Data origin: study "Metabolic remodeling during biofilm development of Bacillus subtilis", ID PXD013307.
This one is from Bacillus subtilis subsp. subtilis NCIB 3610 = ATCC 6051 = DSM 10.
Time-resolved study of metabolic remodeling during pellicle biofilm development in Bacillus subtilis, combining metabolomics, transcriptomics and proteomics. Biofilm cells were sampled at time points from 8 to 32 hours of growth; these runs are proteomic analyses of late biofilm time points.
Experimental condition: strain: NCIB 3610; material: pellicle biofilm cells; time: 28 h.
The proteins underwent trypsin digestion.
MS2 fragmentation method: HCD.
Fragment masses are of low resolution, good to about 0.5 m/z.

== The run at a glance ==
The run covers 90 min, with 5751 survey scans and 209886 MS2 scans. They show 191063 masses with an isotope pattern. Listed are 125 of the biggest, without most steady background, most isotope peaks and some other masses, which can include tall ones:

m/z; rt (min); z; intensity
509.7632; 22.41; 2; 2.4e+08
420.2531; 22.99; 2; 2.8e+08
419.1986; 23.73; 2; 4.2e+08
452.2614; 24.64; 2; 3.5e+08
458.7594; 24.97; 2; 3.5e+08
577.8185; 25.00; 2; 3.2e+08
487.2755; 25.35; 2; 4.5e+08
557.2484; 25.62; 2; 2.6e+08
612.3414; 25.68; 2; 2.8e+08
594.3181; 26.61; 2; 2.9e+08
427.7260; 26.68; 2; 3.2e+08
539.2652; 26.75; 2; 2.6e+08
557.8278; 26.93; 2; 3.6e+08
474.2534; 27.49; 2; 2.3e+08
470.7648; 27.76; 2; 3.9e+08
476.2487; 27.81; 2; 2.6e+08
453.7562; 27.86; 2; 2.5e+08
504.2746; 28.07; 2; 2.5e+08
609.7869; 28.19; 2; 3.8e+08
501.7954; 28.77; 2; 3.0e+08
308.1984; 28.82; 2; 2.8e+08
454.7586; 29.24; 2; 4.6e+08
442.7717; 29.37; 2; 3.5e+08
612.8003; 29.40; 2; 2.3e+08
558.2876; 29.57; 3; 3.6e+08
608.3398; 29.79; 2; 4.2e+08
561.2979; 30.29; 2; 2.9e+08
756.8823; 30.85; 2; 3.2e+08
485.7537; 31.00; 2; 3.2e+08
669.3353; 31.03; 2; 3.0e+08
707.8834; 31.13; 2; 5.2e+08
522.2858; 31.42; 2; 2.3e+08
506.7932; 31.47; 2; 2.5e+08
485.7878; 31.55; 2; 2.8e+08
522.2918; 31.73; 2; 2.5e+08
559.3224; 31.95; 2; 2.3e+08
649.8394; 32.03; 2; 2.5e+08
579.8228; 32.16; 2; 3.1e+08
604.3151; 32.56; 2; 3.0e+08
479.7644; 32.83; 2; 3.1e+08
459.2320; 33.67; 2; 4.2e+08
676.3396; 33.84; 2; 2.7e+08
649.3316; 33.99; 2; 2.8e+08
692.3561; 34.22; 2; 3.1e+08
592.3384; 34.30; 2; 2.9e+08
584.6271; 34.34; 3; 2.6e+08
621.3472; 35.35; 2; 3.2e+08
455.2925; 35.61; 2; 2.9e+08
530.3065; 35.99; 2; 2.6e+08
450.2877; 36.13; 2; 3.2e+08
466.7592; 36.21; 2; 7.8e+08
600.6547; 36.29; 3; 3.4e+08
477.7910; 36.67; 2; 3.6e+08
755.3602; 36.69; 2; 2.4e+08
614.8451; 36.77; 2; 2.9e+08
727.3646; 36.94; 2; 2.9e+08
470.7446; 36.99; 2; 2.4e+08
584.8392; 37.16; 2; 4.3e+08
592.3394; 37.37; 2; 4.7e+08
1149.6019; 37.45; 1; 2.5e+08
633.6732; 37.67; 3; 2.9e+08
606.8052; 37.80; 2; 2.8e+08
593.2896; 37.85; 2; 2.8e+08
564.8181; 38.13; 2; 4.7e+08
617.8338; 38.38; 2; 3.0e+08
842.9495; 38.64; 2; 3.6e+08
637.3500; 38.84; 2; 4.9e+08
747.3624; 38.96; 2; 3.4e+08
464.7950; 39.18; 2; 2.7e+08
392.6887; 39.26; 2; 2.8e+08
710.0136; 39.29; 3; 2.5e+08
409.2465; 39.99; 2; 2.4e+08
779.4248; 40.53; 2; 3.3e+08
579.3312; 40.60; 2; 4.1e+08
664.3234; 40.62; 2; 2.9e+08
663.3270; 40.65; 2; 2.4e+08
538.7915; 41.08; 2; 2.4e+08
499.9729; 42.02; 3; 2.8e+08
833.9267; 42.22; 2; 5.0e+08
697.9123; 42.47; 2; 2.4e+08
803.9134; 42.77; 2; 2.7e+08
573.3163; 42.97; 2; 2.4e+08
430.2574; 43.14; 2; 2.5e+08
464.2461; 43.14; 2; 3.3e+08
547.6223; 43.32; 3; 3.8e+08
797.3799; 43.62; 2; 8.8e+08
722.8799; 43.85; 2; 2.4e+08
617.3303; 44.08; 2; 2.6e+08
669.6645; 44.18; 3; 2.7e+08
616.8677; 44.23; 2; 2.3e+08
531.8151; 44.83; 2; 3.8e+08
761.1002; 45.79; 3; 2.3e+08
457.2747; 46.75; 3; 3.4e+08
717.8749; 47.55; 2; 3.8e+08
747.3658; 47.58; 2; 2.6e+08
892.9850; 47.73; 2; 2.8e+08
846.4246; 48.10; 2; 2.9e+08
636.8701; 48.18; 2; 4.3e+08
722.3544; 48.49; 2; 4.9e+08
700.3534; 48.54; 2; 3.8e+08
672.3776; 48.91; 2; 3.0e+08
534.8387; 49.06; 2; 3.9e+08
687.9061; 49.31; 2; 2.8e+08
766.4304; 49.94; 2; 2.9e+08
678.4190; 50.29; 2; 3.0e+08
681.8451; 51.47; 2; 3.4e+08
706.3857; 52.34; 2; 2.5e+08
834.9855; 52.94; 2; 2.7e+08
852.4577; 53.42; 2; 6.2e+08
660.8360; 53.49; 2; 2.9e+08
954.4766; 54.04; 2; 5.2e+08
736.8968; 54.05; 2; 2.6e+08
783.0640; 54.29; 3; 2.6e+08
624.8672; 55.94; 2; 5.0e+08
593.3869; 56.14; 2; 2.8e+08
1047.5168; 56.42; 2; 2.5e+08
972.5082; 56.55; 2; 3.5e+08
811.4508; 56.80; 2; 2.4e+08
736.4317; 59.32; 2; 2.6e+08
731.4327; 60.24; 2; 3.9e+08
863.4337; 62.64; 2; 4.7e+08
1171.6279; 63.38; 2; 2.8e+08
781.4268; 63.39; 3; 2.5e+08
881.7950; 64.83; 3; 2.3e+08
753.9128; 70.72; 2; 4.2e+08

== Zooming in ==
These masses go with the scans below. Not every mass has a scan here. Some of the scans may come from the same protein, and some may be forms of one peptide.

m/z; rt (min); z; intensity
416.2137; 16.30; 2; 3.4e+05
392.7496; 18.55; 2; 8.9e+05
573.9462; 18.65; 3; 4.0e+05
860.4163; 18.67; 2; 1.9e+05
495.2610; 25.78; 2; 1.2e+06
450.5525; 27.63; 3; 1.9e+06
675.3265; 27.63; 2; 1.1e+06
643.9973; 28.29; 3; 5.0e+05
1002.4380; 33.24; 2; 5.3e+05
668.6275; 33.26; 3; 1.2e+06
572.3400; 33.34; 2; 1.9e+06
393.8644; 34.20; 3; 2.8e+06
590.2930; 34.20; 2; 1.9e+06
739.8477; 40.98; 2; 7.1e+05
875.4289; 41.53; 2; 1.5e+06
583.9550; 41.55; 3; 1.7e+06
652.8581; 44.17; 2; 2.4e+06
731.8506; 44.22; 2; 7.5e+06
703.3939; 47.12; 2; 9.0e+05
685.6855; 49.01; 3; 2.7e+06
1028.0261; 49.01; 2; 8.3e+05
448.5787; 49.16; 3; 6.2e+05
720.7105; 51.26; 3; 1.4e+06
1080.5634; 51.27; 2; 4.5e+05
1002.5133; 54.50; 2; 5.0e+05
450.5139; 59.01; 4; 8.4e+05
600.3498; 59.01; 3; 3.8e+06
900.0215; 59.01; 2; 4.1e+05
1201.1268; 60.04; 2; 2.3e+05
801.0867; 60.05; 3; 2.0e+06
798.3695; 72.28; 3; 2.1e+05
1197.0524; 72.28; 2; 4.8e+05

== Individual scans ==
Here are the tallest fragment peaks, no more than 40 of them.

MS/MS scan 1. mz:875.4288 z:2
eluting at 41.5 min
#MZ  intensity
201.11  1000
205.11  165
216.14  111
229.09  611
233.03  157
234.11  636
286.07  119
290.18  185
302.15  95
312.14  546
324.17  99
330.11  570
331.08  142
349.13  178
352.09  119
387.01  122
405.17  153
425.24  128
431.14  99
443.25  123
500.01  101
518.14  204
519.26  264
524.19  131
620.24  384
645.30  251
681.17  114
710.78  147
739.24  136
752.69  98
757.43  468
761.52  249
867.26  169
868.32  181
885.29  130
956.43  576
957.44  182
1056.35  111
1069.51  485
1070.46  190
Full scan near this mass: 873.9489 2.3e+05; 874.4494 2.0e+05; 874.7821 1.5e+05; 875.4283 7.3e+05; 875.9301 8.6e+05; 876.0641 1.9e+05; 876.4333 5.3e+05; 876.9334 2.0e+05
Peptide call: DITMGYLAQHTGLDSK
Chance of being right: 99%
Other possibilities: n/a
Source protein: Putative ATP-binding protein YdiF (ydiF, O05519)
Marked peaks: 201.11 is a2, 234.11 is y2, 229.09 is b2, 956.43 is y9, 330.11 is b3, 312.14 is b3-H2O, 1069.51 is y10, 757.43 is y7, 620.24 is y6, 519.26 is y5, 645.30 is y12²⁺ or b12²⁺, 761.52 is y14²⁺, 518.14 is b5, 1070.46 is y10+i, 957.44 is y9+i, 349.13 is y3, 710.78 is y13²⁺, 739.24 is y7-H2O, 885.29 is y8, 443.25 is b4-H2O or y8²⁺, 681.17 is b6, 216.14 is y2-H2O, 302.15 is a3

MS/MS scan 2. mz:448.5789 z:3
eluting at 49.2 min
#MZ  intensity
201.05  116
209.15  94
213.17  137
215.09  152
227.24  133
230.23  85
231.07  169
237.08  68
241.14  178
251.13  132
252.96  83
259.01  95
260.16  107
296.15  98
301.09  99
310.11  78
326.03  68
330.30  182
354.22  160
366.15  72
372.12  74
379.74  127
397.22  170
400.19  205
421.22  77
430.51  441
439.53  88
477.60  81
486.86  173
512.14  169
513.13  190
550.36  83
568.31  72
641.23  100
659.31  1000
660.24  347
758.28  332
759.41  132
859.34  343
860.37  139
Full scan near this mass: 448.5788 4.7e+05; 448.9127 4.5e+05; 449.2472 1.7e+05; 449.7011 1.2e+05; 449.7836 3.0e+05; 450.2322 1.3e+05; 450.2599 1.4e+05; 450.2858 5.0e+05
Peptide call: EELLTVFDHLK
Chance of being right: 99%
Other possibilities: n/a
Source protein: Putative ATP-binding protein YdiF (ydiF, O05519)
Marked peaks: 659.31 is y5, 430.51 is y7²⁺, 660.24 is y5+i, 859.34 is y7, 758.28 is y6, 330.30 is y5²⁺, 486.86 is y8²⁺, 397.22 is y3, 231.07 is a2, 512.14 is y4, 860.37 is y7+i, 759.41 is y6+i, 379.74 is y6²⁺, 260.16 is y2, 641.23 is y5-H2O, 259.01 is b2, 421.22 is y7-H2O²⁺, 372.12 is b3, 568.31 is b5-H2O

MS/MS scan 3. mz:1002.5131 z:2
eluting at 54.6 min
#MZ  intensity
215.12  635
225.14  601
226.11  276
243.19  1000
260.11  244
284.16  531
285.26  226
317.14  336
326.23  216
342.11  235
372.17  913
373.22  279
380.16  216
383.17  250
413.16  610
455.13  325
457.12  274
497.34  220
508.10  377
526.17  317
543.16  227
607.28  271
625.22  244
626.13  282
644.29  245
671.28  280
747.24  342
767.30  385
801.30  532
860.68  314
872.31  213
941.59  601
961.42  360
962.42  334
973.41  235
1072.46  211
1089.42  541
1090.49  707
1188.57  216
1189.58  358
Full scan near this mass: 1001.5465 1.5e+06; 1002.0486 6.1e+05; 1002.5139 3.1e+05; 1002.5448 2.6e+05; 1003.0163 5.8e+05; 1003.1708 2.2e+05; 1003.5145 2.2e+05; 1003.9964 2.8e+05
Peptide call: IEEIETTVQTIEENISR
Chance of being right: 90%
Other possibilities: n/a
Source protein: Putative ATP-binding protein YdiF (ydiF, O05519)
Marked peaks: 243.19 is b2, 372.17 is b3, 215.12 is a2, 225.14 is b2-H2O, 1089.42 is y9, 961.42 is y8, 747.24 is y6, 860.68 is y7, 373.22 is b3+i, 457.12 is a4, 1188.57 is y10, 1072.46 is y9-NH3

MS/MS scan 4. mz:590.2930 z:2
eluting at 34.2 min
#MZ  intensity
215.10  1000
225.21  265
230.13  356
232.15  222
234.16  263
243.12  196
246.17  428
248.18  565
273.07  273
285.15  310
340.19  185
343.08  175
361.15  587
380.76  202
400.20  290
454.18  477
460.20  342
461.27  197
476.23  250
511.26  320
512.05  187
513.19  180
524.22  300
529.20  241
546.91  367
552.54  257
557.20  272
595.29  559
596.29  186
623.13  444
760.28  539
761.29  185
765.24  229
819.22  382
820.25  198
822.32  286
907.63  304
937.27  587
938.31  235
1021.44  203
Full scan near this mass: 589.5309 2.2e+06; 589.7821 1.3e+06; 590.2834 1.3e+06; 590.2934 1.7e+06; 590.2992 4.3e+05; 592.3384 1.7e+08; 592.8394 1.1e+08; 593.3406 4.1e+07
Peptide call: SANFHFDITK
Chance of being right: 99%
Other possibilities: n/a
Source protein: Putative ATP-binding protein YdiF (ydiF, O05519)
Marked peaks: 361.15 is y3, 248.18 is y2, 760.28 is y6, 454.18 is y7²⁺, 623.13 is y5, 819.22 is b7, 546.91 is y9²⁺, 511.26 is y8²⁺, 907.63 is y7, 273.07 is b3, 557.20 is b5, 476.23 is y4, 529.20 is a5, 1021.44 is y8, 380.76 is y6²⁺, 820.25 is b7+i, 761.29 is y6+i

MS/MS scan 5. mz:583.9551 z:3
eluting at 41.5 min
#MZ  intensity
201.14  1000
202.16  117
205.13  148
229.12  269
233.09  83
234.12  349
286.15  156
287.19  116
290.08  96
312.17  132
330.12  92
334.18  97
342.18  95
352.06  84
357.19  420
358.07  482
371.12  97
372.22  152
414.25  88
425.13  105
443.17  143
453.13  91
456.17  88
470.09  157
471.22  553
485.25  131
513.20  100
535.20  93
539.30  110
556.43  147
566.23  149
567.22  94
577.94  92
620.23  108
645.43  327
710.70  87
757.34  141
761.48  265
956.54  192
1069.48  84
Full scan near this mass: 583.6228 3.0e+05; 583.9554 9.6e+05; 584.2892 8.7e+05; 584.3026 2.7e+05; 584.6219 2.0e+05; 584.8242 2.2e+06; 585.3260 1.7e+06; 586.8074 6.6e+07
The same neutral mass as scan 1, at another charge and at about the same time. The peaks in common include scan 1's b3, y2, y6, y7, y9, y10, y13²⁺ and y14²⁺.
Peptide call: DITMGYLAQHTGLDSK
Chance of being right: 99%
Other possibilities: n/a
Source protein: Putative ATP-binding protein YdiF (ydiF, O05519)
Marked peaks: 201.14 is a2, 357.19 is y10³⁺, 234.12 is y2, 645.43 is y12²⁺, 229.12 is b2, 761.48 is y14²⁺, 956.54 is y9, 566.23 is b10²⁺, 443.17 is y8²⁺ or b4-H2O, 757.34 is y7, 312.17 is b3-H2O, 620.23 is y6, 535.20 is y10²⁺, 577.94 is p-H2O³⁺, 330.12 is b3, 710.70 is y13²⁺, 1069.48 is y10

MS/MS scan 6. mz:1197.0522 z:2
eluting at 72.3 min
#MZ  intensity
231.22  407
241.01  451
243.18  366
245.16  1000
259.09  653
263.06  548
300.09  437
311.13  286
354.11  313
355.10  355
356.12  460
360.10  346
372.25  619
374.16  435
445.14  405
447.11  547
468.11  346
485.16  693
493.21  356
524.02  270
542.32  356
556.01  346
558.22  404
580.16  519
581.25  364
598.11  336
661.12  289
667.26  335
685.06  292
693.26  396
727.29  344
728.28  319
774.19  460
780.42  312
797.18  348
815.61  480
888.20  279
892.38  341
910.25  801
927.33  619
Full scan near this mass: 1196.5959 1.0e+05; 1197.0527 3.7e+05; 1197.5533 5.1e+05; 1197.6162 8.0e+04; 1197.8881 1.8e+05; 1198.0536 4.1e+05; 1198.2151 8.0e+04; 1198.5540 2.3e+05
Peptide call: LNQELESLLSEWEELSTEED
Chance of being right: 90%
Other possibilities: n/a
Source protein: Putative ATP-binding protein YdiF (ydiF, O05519)
Marked peaks: 485.16 is b4, 927.33 is b8, 263.06 is y2, 580.16 is y5, 356.12 is b3, 693.26 is y6, 493.21 is y4, 727.29 is b6

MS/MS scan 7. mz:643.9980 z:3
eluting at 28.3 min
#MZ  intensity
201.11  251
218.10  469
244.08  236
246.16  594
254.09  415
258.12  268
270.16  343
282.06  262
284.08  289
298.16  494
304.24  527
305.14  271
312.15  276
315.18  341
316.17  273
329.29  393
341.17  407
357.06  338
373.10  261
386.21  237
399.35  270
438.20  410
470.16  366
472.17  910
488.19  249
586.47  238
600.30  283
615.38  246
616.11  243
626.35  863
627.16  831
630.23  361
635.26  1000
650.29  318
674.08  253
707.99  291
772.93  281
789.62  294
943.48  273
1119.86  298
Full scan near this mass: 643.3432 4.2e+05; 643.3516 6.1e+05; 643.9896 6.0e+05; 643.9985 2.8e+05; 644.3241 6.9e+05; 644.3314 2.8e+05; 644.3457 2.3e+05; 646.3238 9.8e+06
Peptide call: AGGEAVVVQGDVTKEEDVK
Chance of being right: 90%
Other possibilities: n/a
Source protein: Glucose 1-dehydrogenase (gdh, P12310)
Marked peaks: 246.16 is y2, 315.18 is b4, 772.93 is y14²⁺, 674.08 is y12²⁺, 615.38 is y11-H2O²⁺, 386.21 is b5

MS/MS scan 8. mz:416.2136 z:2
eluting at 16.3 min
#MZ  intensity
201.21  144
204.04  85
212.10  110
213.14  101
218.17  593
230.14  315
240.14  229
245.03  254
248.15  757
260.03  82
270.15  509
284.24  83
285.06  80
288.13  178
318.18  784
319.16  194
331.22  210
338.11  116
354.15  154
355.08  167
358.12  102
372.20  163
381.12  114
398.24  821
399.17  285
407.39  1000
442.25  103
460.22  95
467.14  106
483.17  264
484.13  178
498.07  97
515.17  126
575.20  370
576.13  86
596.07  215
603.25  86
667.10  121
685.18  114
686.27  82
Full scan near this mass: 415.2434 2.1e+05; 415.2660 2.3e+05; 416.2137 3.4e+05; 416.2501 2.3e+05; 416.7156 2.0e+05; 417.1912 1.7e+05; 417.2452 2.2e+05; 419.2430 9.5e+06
Peptide call: QQDEIAK
Chance of being right: 99%
Other possibilities: n/a
Source protein: Putative ATP-binding protein YdiF (ydiF, O05519)
Marked peaks: 407.39 is p-H2O²⁺, 218.17 is y2, 575.20 is y5, 483.17 is b4-H2O, 240.14 is b2-NH3, 331.22 is y3, 288.13 is y5²⁺, 355.08 is b3-NH3, 372.20 is b3, 354.15 is b3-H2O, 685.18 is b6, 442.25 is y4-H2O, 460.22 is y4, 576.13 is y5+i

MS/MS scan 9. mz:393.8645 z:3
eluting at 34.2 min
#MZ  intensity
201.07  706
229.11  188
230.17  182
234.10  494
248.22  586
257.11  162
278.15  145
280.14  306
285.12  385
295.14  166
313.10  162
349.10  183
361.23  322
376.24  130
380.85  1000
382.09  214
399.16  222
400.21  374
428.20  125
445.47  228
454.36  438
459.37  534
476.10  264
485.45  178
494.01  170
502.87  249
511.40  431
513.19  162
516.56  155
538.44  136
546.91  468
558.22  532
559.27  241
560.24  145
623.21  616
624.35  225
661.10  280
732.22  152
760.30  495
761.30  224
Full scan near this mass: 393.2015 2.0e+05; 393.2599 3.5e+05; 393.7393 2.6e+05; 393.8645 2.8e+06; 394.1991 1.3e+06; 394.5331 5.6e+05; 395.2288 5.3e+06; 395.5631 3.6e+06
Same neutral mass as scan 4, in a different charge state and at about the same time. The peaks in common include scan 4's y3, y4, y5, y6, y6²⁺, y7²⁺, y8²⁺ and y9²⁺.
Peptide call: SANFHFDITK
Chance of being right: 99%
Other possibilities: n/a
Source protein: Putative ATP-binding protein YdiF (ydiF, O05519)
Marked peaks: 380.85 is y6²⁺, 623.21 is y5, 248.22 is y2, 760.30 is y6, 546.91 is y9²⁺, 454.36 is y7²⁺, 511.40 is y8²⁺, 361.23 is y3, 476.10 is y4, 624.35 is y5+i, 761.30 is y6+i

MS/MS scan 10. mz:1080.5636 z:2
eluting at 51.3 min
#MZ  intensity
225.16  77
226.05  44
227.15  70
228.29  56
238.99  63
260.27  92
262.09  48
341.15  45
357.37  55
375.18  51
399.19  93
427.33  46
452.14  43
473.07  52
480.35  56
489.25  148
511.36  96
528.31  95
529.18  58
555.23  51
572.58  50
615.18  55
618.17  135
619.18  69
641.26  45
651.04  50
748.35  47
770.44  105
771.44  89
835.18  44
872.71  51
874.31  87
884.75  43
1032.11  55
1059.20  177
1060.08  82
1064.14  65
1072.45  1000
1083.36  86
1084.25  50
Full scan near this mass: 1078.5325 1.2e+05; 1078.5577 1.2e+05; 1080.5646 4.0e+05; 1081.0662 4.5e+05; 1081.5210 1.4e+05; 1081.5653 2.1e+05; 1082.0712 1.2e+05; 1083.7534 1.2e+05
Peptide call: RIEEIETTVQTIEENISR
Chance of being right: 99%
Other possibilities: n/a
Source protein: Putative ATP-binding protein YdiF (ydiF, O05519)
Marked peaks: 489.25 is y4, 618.17 is y5, 770.44 is b6, 511.36 is b4-NH3, 528.31 is b4, 399.19 is b3, 619.18 is y5+i, 375.18 is y3, 262.09 is y2, 641.26 is b5

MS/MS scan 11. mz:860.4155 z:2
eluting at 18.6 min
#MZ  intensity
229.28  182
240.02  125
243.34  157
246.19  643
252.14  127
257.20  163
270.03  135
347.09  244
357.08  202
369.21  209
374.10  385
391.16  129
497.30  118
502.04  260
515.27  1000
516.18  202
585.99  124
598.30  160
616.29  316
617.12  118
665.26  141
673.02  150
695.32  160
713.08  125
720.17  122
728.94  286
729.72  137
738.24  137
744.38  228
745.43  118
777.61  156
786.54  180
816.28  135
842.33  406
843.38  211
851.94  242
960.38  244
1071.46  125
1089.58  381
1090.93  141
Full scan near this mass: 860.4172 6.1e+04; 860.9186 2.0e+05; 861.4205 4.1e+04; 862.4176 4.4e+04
Peptide call: MNQQEETDKTPATVK
Chance of being right: 99%
Other possibilities: n/a
Source protein: Putative ATP-binding protein YdiF (ydiF, O05519)
Marked peaks: 515.27 is y5, 246.19 is y2, 842.33 is y8-NH3, 374.10 is b3, 1089.58 is y10, 616.29 is y6, 502.04 is b4, 960.38 is y9, 347.09 is y3, 744.38 is y7, 843.38 is y8-NH3+i, 357.08 is b3-NH3, 516.18 is y5+i, 598.30 is y6-H2O, 1071.46 is y10-H2O, 497.30 is y5-H2O, 745.43 is y7+i, 617.12 is y6+i

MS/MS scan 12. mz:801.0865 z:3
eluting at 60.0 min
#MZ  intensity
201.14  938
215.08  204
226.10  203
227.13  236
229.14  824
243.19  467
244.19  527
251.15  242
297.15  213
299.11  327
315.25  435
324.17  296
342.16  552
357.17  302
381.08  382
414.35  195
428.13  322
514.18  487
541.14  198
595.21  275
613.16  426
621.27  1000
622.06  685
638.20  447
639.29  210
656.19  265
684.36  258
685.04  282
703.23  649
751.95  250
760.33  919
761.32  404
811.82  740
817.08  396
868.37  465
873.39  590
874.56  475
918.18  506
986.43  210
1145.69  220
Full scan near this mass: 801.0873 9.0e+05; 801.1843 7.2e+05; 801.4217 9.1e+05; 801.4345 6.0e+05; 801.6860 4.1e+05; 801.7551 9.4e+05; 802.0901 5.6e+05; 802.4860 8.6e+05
Peptide call: EVLENALIDYPGTLLFVSHDR
Chance of being right: 99%
Other possibilities: n/a
Source protein: Putative ATP-binding protein YdiF (ydiF, O05519)
Marked peaks: 621.27 is y11²⁺, 201.14 is a2, 760.33 is y6, 229.14 is b2, 703.23 is y12²⁺, 873.39 is y7, 342.16 is b3, 514.18 is y4, 613.16 is y5, 761.32 is y6+i, 817.08 is y14²⁺, 324.17 is b3-H2O, 595.21 is y5-H2O, 656.19 is b6, 986.43 is y8

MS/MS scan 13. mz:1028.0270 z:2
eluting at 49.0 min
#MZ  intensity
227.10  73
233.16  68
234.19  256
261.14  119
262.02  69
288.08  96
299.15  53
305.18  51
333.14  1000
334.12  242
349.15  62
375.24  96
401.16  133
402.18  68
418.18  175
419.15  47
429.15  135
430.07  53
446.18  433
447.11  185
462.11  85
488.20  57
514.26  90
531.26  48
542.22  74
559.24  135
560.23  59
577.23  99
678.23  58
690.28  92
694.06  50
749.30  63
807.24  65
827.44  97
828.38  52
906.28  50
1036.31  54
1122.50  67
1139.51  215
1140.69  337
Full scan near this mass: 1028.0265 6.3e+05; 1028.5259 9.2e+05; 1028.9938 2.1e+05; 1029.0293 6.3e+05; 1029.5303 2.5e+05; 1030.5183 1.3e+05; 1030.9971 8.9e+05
Peptide call: ANFLILDEPTNHLDLDSK
Chance of being right: 99%
Other possibilities: n/a
Source protein: Putative ATP-binding protein YdiF (ydiF, O05519)
Marked peaks: 333.14 is b3, 446.18 is b4, 234.19 is y2, 1139.51 is y10, 418.18 is a4, 559.24 is b5, 429.15 is b4-NH3, 577.23 is y5, 827.44 is y7, 690.28 is y6, 462.11 is y4, 542.22 is b5-NH3, 1122.50 is y10-NH3, 349.15 is y3, 430.07 is b4-NH3+i, 828.38 is y7+i, 305.18 is a3, 531.26 is a5

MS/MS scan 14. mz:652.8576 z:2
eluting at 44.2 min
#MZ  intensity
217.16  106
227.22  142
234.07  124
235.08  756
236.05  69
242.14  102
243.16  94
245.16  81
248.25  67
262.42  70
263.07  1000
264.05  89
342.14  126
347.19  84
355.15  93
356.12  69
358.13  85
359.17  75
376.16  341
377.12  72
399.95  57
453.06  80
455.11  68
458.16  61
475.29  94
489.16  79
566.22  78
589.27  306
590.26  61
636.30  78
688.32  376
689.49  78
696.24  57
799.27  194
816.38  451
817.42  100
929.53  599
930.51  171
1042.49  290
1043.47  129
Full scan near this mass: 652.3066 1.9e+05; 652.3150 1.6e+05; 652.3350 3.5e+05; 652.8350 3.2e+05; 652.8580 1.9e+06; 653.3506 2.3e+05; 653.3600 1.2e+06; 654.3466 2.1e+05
Peptide call: MMILQVNQLSK
Chance of being right: 99%
Other possibilities: n/a
Source protein: Putative ATP-binding protein YdiF (ydiF, O05519)
Marked peaks: 263.07 is b2, 235.08 is a2, 929.53 is y8, 816.38 is y7, 688.32 is y6, 376.16 is b3, 589.27 is y5, 1042.49 is y9, 930.51 is y8+i, 1043.47 is y9+i, 234.07 is y2, 217.16 is y2-NH3, 817.42 is y7+i, 475.29 is y4, 358.13 is b3-H2O, 347.19 is y3, 245.16 is b2-H2O, 489.16 is b4, 689.49 is y6+i, 377.12 is b3+i, 458.16 is y4-NH3, 590.26 is y5+i

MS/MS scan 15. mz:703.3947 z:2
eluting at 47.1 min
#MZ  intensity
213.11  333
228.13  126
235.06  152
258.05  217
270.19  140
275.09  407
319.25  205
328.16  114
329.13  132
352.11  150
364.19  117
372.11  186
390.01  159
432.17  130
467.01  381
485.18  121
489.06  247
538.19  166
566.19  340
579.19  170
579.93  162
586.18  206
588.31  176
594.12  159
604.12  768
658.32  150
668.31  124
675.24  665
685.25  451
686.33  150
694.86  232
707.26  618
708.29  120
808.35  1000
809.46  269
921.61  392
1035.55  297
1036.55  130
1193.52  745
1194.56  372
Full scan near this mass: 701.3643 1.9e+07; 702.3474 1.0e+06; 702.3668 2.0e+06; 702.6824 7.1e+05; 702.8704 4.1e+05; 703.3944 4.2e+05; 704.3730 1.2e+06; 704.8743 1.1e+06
Peptide call: VIGTNLTGAFLGSR
Chance of being right: 99%
Other possibilities: n/a
Source protein: Glucose 1-dehydrogenase (gdh, P12310)
Marked peaks: 808.35 is y8, 1193.52 is y12, 707.26 is y7, 921.61 is y9, 1194.56 is y12+i, 213.11 is b2, 1035.55 is y10, 319.25 is y3, 588.31 is y12-H2O²⁺, 579.19 is y5, 270.19 is b3, 1036.55 is y10+i, 432.17 is y4, 485.18 is b5, 708.29 is y7+i

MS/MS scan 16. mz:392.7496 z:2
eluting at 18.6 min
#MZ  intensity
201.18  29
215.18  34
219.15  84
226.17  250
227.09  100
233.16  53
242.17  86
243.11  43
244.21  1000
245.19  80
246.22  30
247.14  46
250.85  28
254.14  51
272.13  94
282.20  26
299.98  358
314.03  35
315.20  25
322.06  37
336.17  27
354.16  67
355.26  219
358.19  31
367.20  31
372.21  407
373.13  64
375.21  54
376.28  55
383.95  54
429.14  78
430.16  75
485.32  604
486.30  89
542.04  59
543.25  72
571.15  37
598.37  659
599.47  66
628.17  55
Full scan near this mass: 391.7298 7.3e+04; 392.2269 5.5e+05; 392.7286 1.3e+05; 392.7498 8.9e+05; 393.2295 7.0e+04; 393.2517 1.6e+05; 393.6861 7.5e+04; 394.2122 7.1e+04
Peptide call: GEIIKPK
Chance of being right: 65%
Other possibilities: GELIKPK [30%]
Mass alone cannot separate the I and L versions.
Source protein: Putative ATP-binding protein YdiF (ydiF, O05519) (or a close relative)
Marked peaks under the best match: 244.21 is y2, 598.37 is y5, 485.32 is y4, 372.21 is y3, 299.98 is b3 or y5²⁺, 226.17 is y2-H2O, 355.26 is y3-NH3 or y6-H2O²⁺, 272.13 is a3, 486.30 is y4+i, 599.47 is y5+i, 373.13 is y3+i, 282.20 is b3-H2O

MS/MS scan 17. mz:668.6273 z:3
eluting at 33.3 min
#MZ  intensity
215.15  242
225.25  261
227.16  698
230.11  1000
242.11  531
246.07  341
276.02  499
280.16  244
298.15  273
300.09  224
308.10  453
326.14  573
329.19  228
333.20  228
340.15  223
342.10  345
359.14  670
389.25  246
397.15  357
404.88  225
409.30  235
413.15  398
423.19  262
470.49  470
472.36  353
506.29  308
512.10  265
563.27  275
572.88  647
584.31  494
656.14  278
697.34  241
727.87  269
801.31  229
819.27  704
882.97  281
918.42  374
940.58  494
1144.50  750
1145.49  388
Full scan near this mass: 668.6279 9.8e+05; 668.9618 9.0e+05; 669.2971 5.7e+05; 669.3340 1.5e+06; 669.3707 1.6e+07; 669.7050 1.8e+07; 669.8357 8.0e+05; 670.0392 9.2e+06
Peptide call: NDELLC[Carbamidomethyl]DPEVYQDHEK
Chance of being right: 99%
Other possibilities: n/a
Source protein: Putative ATP-binding protein YdiF (ydiF, O05519)
Marked peaks: 230.11 is b2, 1144.50 is y9, 819.27 is y6, 359.14 is b3, 572.88 is y9²⁺, 276.02 is y2, 584.31 is b10-H2O²⁺, 413.15 is y3, 1145.49 is y9+i, 918.42 is y7, 472.36 is b4, 342.10 is b3-NH3, 656.14 is y5, 801.31 is y6-H2O

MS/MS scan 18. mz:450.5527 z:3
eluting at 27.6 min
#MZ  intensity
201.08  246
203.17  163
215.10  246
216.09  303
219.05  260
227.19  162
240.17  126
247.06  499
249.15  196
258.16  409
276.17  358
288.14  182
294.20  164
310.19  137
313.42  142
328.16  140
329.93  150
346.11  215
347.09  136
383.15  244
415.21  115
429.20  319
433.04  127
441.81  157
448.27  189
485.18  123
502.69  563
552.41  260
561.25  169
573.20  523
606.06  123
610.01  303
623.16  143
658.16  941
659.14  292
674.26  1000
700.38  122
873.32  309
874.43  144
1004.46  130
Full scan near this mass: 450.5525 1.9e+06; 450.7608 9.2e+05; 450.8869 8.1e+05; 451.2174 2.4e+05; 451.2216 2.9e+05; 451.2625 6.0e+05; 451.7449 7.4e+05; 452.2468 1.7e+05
Peptide call: MDVMSKPLGDEK
Chance of being right: 99%
Other possibilities: n/a
Source protein: Putative ATP-binding protein YdiF (ydiF, O05519)
Marked peaks: 674.26 is b6-H2O, 502.69 is y9²⁺, 247.06 is b2, 258.16 is y2-H2O, 276.17 is y2, 873.32 is y8, 610.01 is y11²⁺, 219.05 is a2, 552.41 is y10²⁺, 346.11 is b3, 448.27 is y4, 561.25 is y5, 329.93 is y6²⁺, 874.43 is y8+i, 328.16 is b3-H2O, 1004.46 is y9

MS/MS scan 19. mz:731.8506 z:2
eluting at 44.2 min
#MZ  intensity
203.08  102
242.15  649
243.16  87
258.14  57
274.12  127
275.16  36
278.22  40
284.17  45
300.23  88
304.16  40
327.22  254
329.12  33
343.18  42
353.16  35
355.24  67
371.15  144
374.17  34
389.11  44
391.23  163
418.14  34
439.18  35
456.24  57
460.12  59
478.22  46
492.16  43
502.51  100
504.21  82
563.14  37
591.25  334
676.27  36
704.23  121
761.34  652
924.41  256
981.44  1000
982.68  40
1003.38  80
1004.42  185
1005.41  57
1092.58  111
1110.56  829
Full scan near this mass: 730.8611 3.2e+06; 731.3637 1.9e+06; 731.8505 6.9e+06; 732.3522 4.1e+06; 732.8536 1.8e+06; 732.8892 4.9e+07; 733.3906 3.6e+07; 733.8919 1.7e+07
Peptide call: MAAADPGELESIMK
Chance of being right: 90%
Other possibilities: n/a
Source protein: Putative ATP-binding protein YdiF (ydiF, O05519)
Marked peaks: 327.22 is b4-H2O, 391.23 is y3, 274.12 is b3, 203.08 is b2, 502.51 is y9²⁺, 1003.38 is y9, 460.12 is b5, 478.22 is y4, 278.22 is y2, 374.17 is y3-NH3

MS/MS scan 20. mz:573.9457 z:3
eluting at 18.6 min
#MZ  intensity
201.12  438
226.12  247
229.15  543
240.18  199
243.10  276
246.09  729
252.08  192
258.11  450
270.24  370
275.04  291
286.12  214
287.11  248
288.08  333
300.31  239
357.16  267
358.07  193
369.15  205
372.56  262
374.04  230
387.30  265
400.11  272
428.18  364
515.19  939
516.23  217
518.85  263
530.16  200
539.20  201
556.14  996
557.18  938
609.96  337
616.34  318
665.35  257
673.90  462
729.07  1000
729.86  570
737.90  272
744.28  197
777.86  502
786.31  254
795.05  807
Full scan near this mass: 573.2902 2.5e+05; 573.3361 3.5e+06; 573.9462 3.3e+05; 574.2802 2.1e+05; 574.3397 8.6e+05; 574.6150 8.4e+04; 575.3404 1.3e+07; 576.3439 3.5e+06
Same neutral mass as scan 11, at another charge and at about the same time. Recurring here: scan 11's b3, y5, y6 and y7.
Peptide call: MNQQEETDKTPATVK
Chance of being right: 99%
Other possibilities: n/a
Source protein: Putative ATP-binding protein YdiF (ydiF, O05519)
Marked peaks: 515.19 is y5, 795.05 is y14²⁺, 246.09 is y2 or b2, 673.90 is y12²⁺, 258.11 is y5²⁺, 609.96 is y11²⁺, 616.34 is y6, 737.90 is b13²⁺ or y13²⁺, 400.11 is y4-H2O, 357.16 is b3-NH3, 372.56 is y7²⁺, 374.04 is b3, 516.23 is y5+i, 744.28 is y7

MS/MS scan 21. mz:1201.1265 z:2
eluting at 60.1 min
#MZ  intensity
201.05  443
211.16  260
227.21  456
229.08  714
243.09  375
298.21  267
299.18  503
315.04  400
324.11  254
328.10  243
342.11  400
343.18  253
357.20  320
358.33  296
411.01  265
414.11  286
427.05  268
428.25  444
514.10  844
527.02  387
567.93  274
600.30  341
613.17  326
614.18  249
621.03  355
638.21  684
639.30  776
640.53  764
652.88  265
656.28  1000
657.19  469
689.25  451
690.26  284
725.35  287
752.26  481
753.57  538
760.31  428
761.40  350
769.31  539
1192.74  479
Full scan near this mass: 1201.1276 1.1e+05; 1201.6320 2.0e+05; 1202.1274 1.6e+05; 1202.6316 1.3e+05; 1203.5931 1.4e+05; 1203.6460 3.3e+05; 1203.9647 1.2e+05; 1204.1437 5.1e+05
The same neutral mass as scan 12, at another charge and at about the same time. Shared peaks include scan 12's b2, b3, b6, y4, y5 and y6.
Peptide call: EVLENALIDYPGTLLFVSHDR
Chance of being right: 90%
Other possibilities: n/a
Source protein: Putative ATP-binding protein YdiF (ydiF, O05519)
Marked peaks: 656.28 is b6, 514.10 is y4, 639.30 is b6-NH3, 229.08 is b2, 638.21 is b6-H2O, 769.31 is b7, 752.26 is b7-NH3, 657.19 is b6+i, 201.05 is a2, 760.31 is y6, 342.11 is b3, 613.17 is y5, 427.05 is y3, 211.16 is b2-H2O, 324.11 is b3-H2O

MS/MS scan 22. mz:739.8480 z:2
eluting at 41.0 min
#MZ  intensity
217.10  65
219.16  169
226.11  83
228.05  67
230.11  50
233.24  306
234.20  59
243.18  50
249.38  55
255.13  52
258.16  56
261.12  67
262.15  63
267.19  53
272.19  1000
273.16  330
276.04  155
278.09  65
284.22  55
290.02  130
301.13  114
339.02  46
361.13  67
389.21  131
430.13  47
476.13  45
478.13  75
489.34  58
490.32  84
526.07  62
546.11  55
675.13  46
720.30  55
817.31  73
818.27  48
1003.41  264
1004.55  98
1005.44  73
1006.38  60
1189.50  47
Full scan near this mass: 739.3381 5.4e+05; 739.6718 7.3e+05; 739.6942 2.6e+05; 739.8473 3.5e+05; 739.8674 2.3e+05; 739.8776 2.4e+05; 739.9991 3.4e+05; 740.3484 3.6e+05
Against scan 19, this peptide measures about 15.99 Da heavier. Recurring here: that scan's y2, y4 and y9. Shifted by that mass: scan 19's b2 to 219.16, b3 to 290.02, b5 to 476.13.
Peptide call: M[Oxidation]AAADPGELESIMK
Chance of being right: 99%
Other possibilities: n/a
Source protein: Putative ATP-binding protein YdiF (ydiF, O05519)
Marked peaks: 272.19 is b3-H2O, 1003.41 is y9, 219.16 is b2, 290.02 is b3, 1004.55 is y9+i, 478.13 is y4, 361.13 is b4, 261.12 is y2-NH3, 278.09 is y2, 720.30 is y6, 1189.50 is y11, 476.13 is b5

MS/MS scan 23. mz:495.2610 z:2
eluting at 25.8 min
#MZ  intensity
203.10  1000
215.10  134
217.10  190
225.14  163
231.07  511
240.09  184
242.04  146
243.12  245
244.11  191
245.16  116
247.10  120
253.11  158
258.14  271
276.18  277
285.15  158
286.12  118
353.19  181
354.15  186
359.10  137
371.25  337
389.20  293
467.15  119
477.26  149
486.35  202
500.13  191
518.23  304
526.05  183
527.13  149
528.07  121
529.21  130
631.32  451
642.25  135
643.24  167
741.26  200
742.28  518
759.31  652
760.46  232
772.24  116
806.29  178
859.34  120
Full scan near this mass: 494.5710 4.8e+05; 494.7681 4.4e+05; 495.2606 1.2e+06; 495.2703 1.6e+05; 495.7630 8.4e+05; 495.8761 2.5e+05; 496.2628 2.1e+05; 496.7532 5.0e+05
Peptide call: TEQLELEK
Chance of being right: 99%
Other possibilities: n/a
Source protein: Putative ATP-binding protein YdiF (ydiF, O05519)
Marked peaks: 203.10 is a2, 759.31 is y6, 231.07 is b2, 631.32 is y5, 371.25 is y6-H2O²⁺ or y3-H2O, 518.23 is y4, 389.20 is y3, 276.18 is y2, 258.14 is y2-H2O, 760.46 is y6+i, 486.35 is p-H2O²⁺, 359.10 is b3

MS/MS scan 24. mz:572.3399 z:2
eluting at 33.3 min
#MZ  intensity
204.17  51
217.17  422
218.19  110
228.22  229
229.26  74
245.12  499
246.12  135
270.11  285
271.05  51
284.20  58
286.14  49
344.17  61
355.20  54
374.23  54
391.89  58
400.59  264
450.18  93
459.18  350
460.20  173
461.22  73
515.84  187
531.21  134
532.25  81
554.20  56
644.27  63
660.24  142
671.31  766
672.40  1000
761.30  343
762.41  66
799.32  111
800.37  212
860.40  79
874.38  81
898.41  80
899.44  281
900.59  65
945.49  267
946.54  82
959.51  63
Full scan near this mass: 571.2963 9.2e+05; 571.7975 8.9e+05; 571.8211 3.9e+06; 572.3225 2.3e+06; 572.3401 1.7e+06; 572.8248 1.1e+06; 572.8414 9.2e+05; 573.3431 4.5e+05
Peptide call: VVAITGAASGLGK
Chance of being right: 90%
Other possibilities: n/a
Source protein: Glucose 1-dehydrogenase (gdh, P12310)
Marked peaks: 761.30 is y9, 270.11 is b3, 945.49 is y11, 660.24 is y8, 946.54 is y11+i, 874.38 is y10, 532.25 is y6, 461.22 is y5, 762.41 is y9+i, 374.23 is y4, 355.20 is a4, 204.17 is y2

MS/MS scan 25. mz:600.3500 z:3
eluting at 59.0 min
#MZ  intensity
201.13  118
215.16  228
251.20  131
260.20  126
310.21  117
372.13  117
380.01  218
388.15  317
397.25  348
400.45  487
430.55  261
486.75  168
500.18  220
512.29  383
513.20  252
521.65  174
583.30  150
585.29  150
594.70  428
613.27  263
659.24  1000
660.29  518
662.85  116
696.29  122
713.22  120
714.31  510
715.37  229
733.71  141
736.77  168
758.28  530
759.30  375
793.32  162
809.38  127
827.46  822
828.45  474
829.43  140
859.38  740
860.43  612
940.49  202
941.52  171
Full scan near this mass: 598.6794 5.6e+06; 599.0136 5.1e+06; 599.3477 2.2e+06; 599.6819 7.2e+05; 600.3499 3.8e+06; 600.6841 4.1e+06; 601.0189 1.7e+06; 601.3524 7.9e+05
Against scan 2, this peptide measures about 455.31 Da heavier. The peaks in common include scan 2's y2, y3, y4, y5, y6, y7, y7²⁺ and y8²⁺. Moved by the same mass: scan 2's b2 to 714.31 (b6 here), b3 to 827.46 (b7 here).
Peptide call: LTIKEELLTVFDHLK
Chance of being right: 99%
Other possibilities: n/a
Source protein: Putative ATP-binding protein YdiF (ydiF, O05519)
Marked peaks: 659.24 is y5, 827.46 is b7, 859.38 is y7, 758.28 is y6, 660.29 is y5+i, 714.31 is b6, 828.45 is b7+i, 512.29 is y4, 397.25 is y3, 430.55 is y7²⁺, 715.37 is b6+i, 215.16 is b2, 940.49 is b8, 521.65 is b9²⁺, 486.75 is y8²⁺, 736.77 is y12²⁺, 793.32 is y13²⁺, 585.29 is b5, 809.38 is b7-H2O, 260.20 is y2, 696.29 is b6-H2O, 310.21 is b3-H2O

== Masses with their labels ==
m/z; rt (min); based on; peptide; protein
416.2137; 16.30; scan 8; QQDEIAK; ydiF
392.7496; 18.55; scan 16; GEIIKPK (I or L uncertain); ydiF (or a close relative)
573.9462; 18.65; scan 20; MNQQEETDKTPATVK; ydiF
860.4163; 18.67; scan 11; MNQQEETDKTPATVK; ydiF
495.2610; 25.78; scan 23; TEQLELEK; ydiF
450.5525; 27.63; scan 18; MDVMSKPLGDEK; ydiF
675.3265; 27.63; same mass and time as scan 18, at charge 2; MDVMSKPLGDEK; ydiF
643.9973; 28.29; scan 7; AGGEAVVVQGDVTKEEDVK; gdh
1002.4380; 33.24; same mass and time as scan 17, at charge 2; NDELLC[Carbamidomethyl]DPEVYQDHEK; ydiF
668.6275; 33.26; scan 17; NDELLC[Carbamidomethyl]DPEVYQDHEK; ydiF
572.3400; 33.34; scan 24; VVAITGAASGLGK; gdh
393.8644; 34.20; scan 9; SANFHFDITK; ydiF
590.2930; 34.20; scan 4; SANFHFDITK; ydiF
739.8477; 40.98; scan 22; M[Oxidation]AAADPGELESIMK; ydiF
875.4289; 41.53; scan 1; DITMGYLAQHTGLDSK; ydiF
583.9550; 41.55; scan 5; DITMGYLAQHTGLDSK; ydiF
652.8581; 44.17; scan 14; MMILQVNQLSK; ydiF
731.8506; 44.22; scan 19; MAAADPGELESIMK; ydiF
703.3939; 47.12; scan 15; VIGTNLTGAFLGSR; gdh
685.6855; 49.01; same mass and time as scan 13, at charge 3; ANFLILDEPTNHLDLDSK; ydiF
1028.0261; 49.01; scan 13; ANFLILDEPTNHLDLDSK; ydiF
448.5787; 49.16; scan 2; EELLTVFDHLK; ydiF
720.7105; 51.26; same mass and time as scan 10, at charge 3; RIEEIETTVQTIEENISR; ydiF
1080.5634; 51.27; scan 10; RIEEIETTVQTIEENISR; ydiF
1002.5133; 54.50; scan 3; IEEIETTVQTIEENISR; ydiF
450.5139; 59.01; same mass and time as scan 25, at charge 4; LTIKEELLTVFDHLK; ydiF
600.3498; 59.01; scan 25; LTIKEELLTVFDHLK; ydiF
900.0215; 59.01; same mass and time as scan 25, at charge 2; LTIKEELLTVFDHLK; ydiF
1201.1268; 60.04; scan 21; EVLENALIDYPGTLLFVSHDR; ydiF
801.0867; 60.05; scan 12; EVLENALIDYPGTLLFVSHDR; ydiF
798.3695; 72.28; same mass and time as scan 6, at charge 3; LNQELESLLSEWEELSTEED; ydiF
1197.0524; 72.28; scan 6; LNQELESLLSEWEELSTEED; ydiF

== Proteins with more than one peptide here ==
- Scans 1, 2, 3, 4, 5, 6, 8, 9, 10, 11, 12, 13, 14, 16, 17, 18, 19, 20, 21, 22, 23 and 25: 17 peptides of Putative ATP-binding protein YdiF (ydiF, O05519). These scans cover residues 1-11, 58-95, 108-121, 265-271, 299-320, 463-501, 534-556, 579-612 and 623-642 of its 642 residues. 1 of the peptides could also come from a close relative.
- Scans 7, 15 and 24: 3 peptides of Glucose 1-dehydrogenase (gdh, P12310). These scans cover residues 9-21, 55-73 and 112-125 of its 261 residues.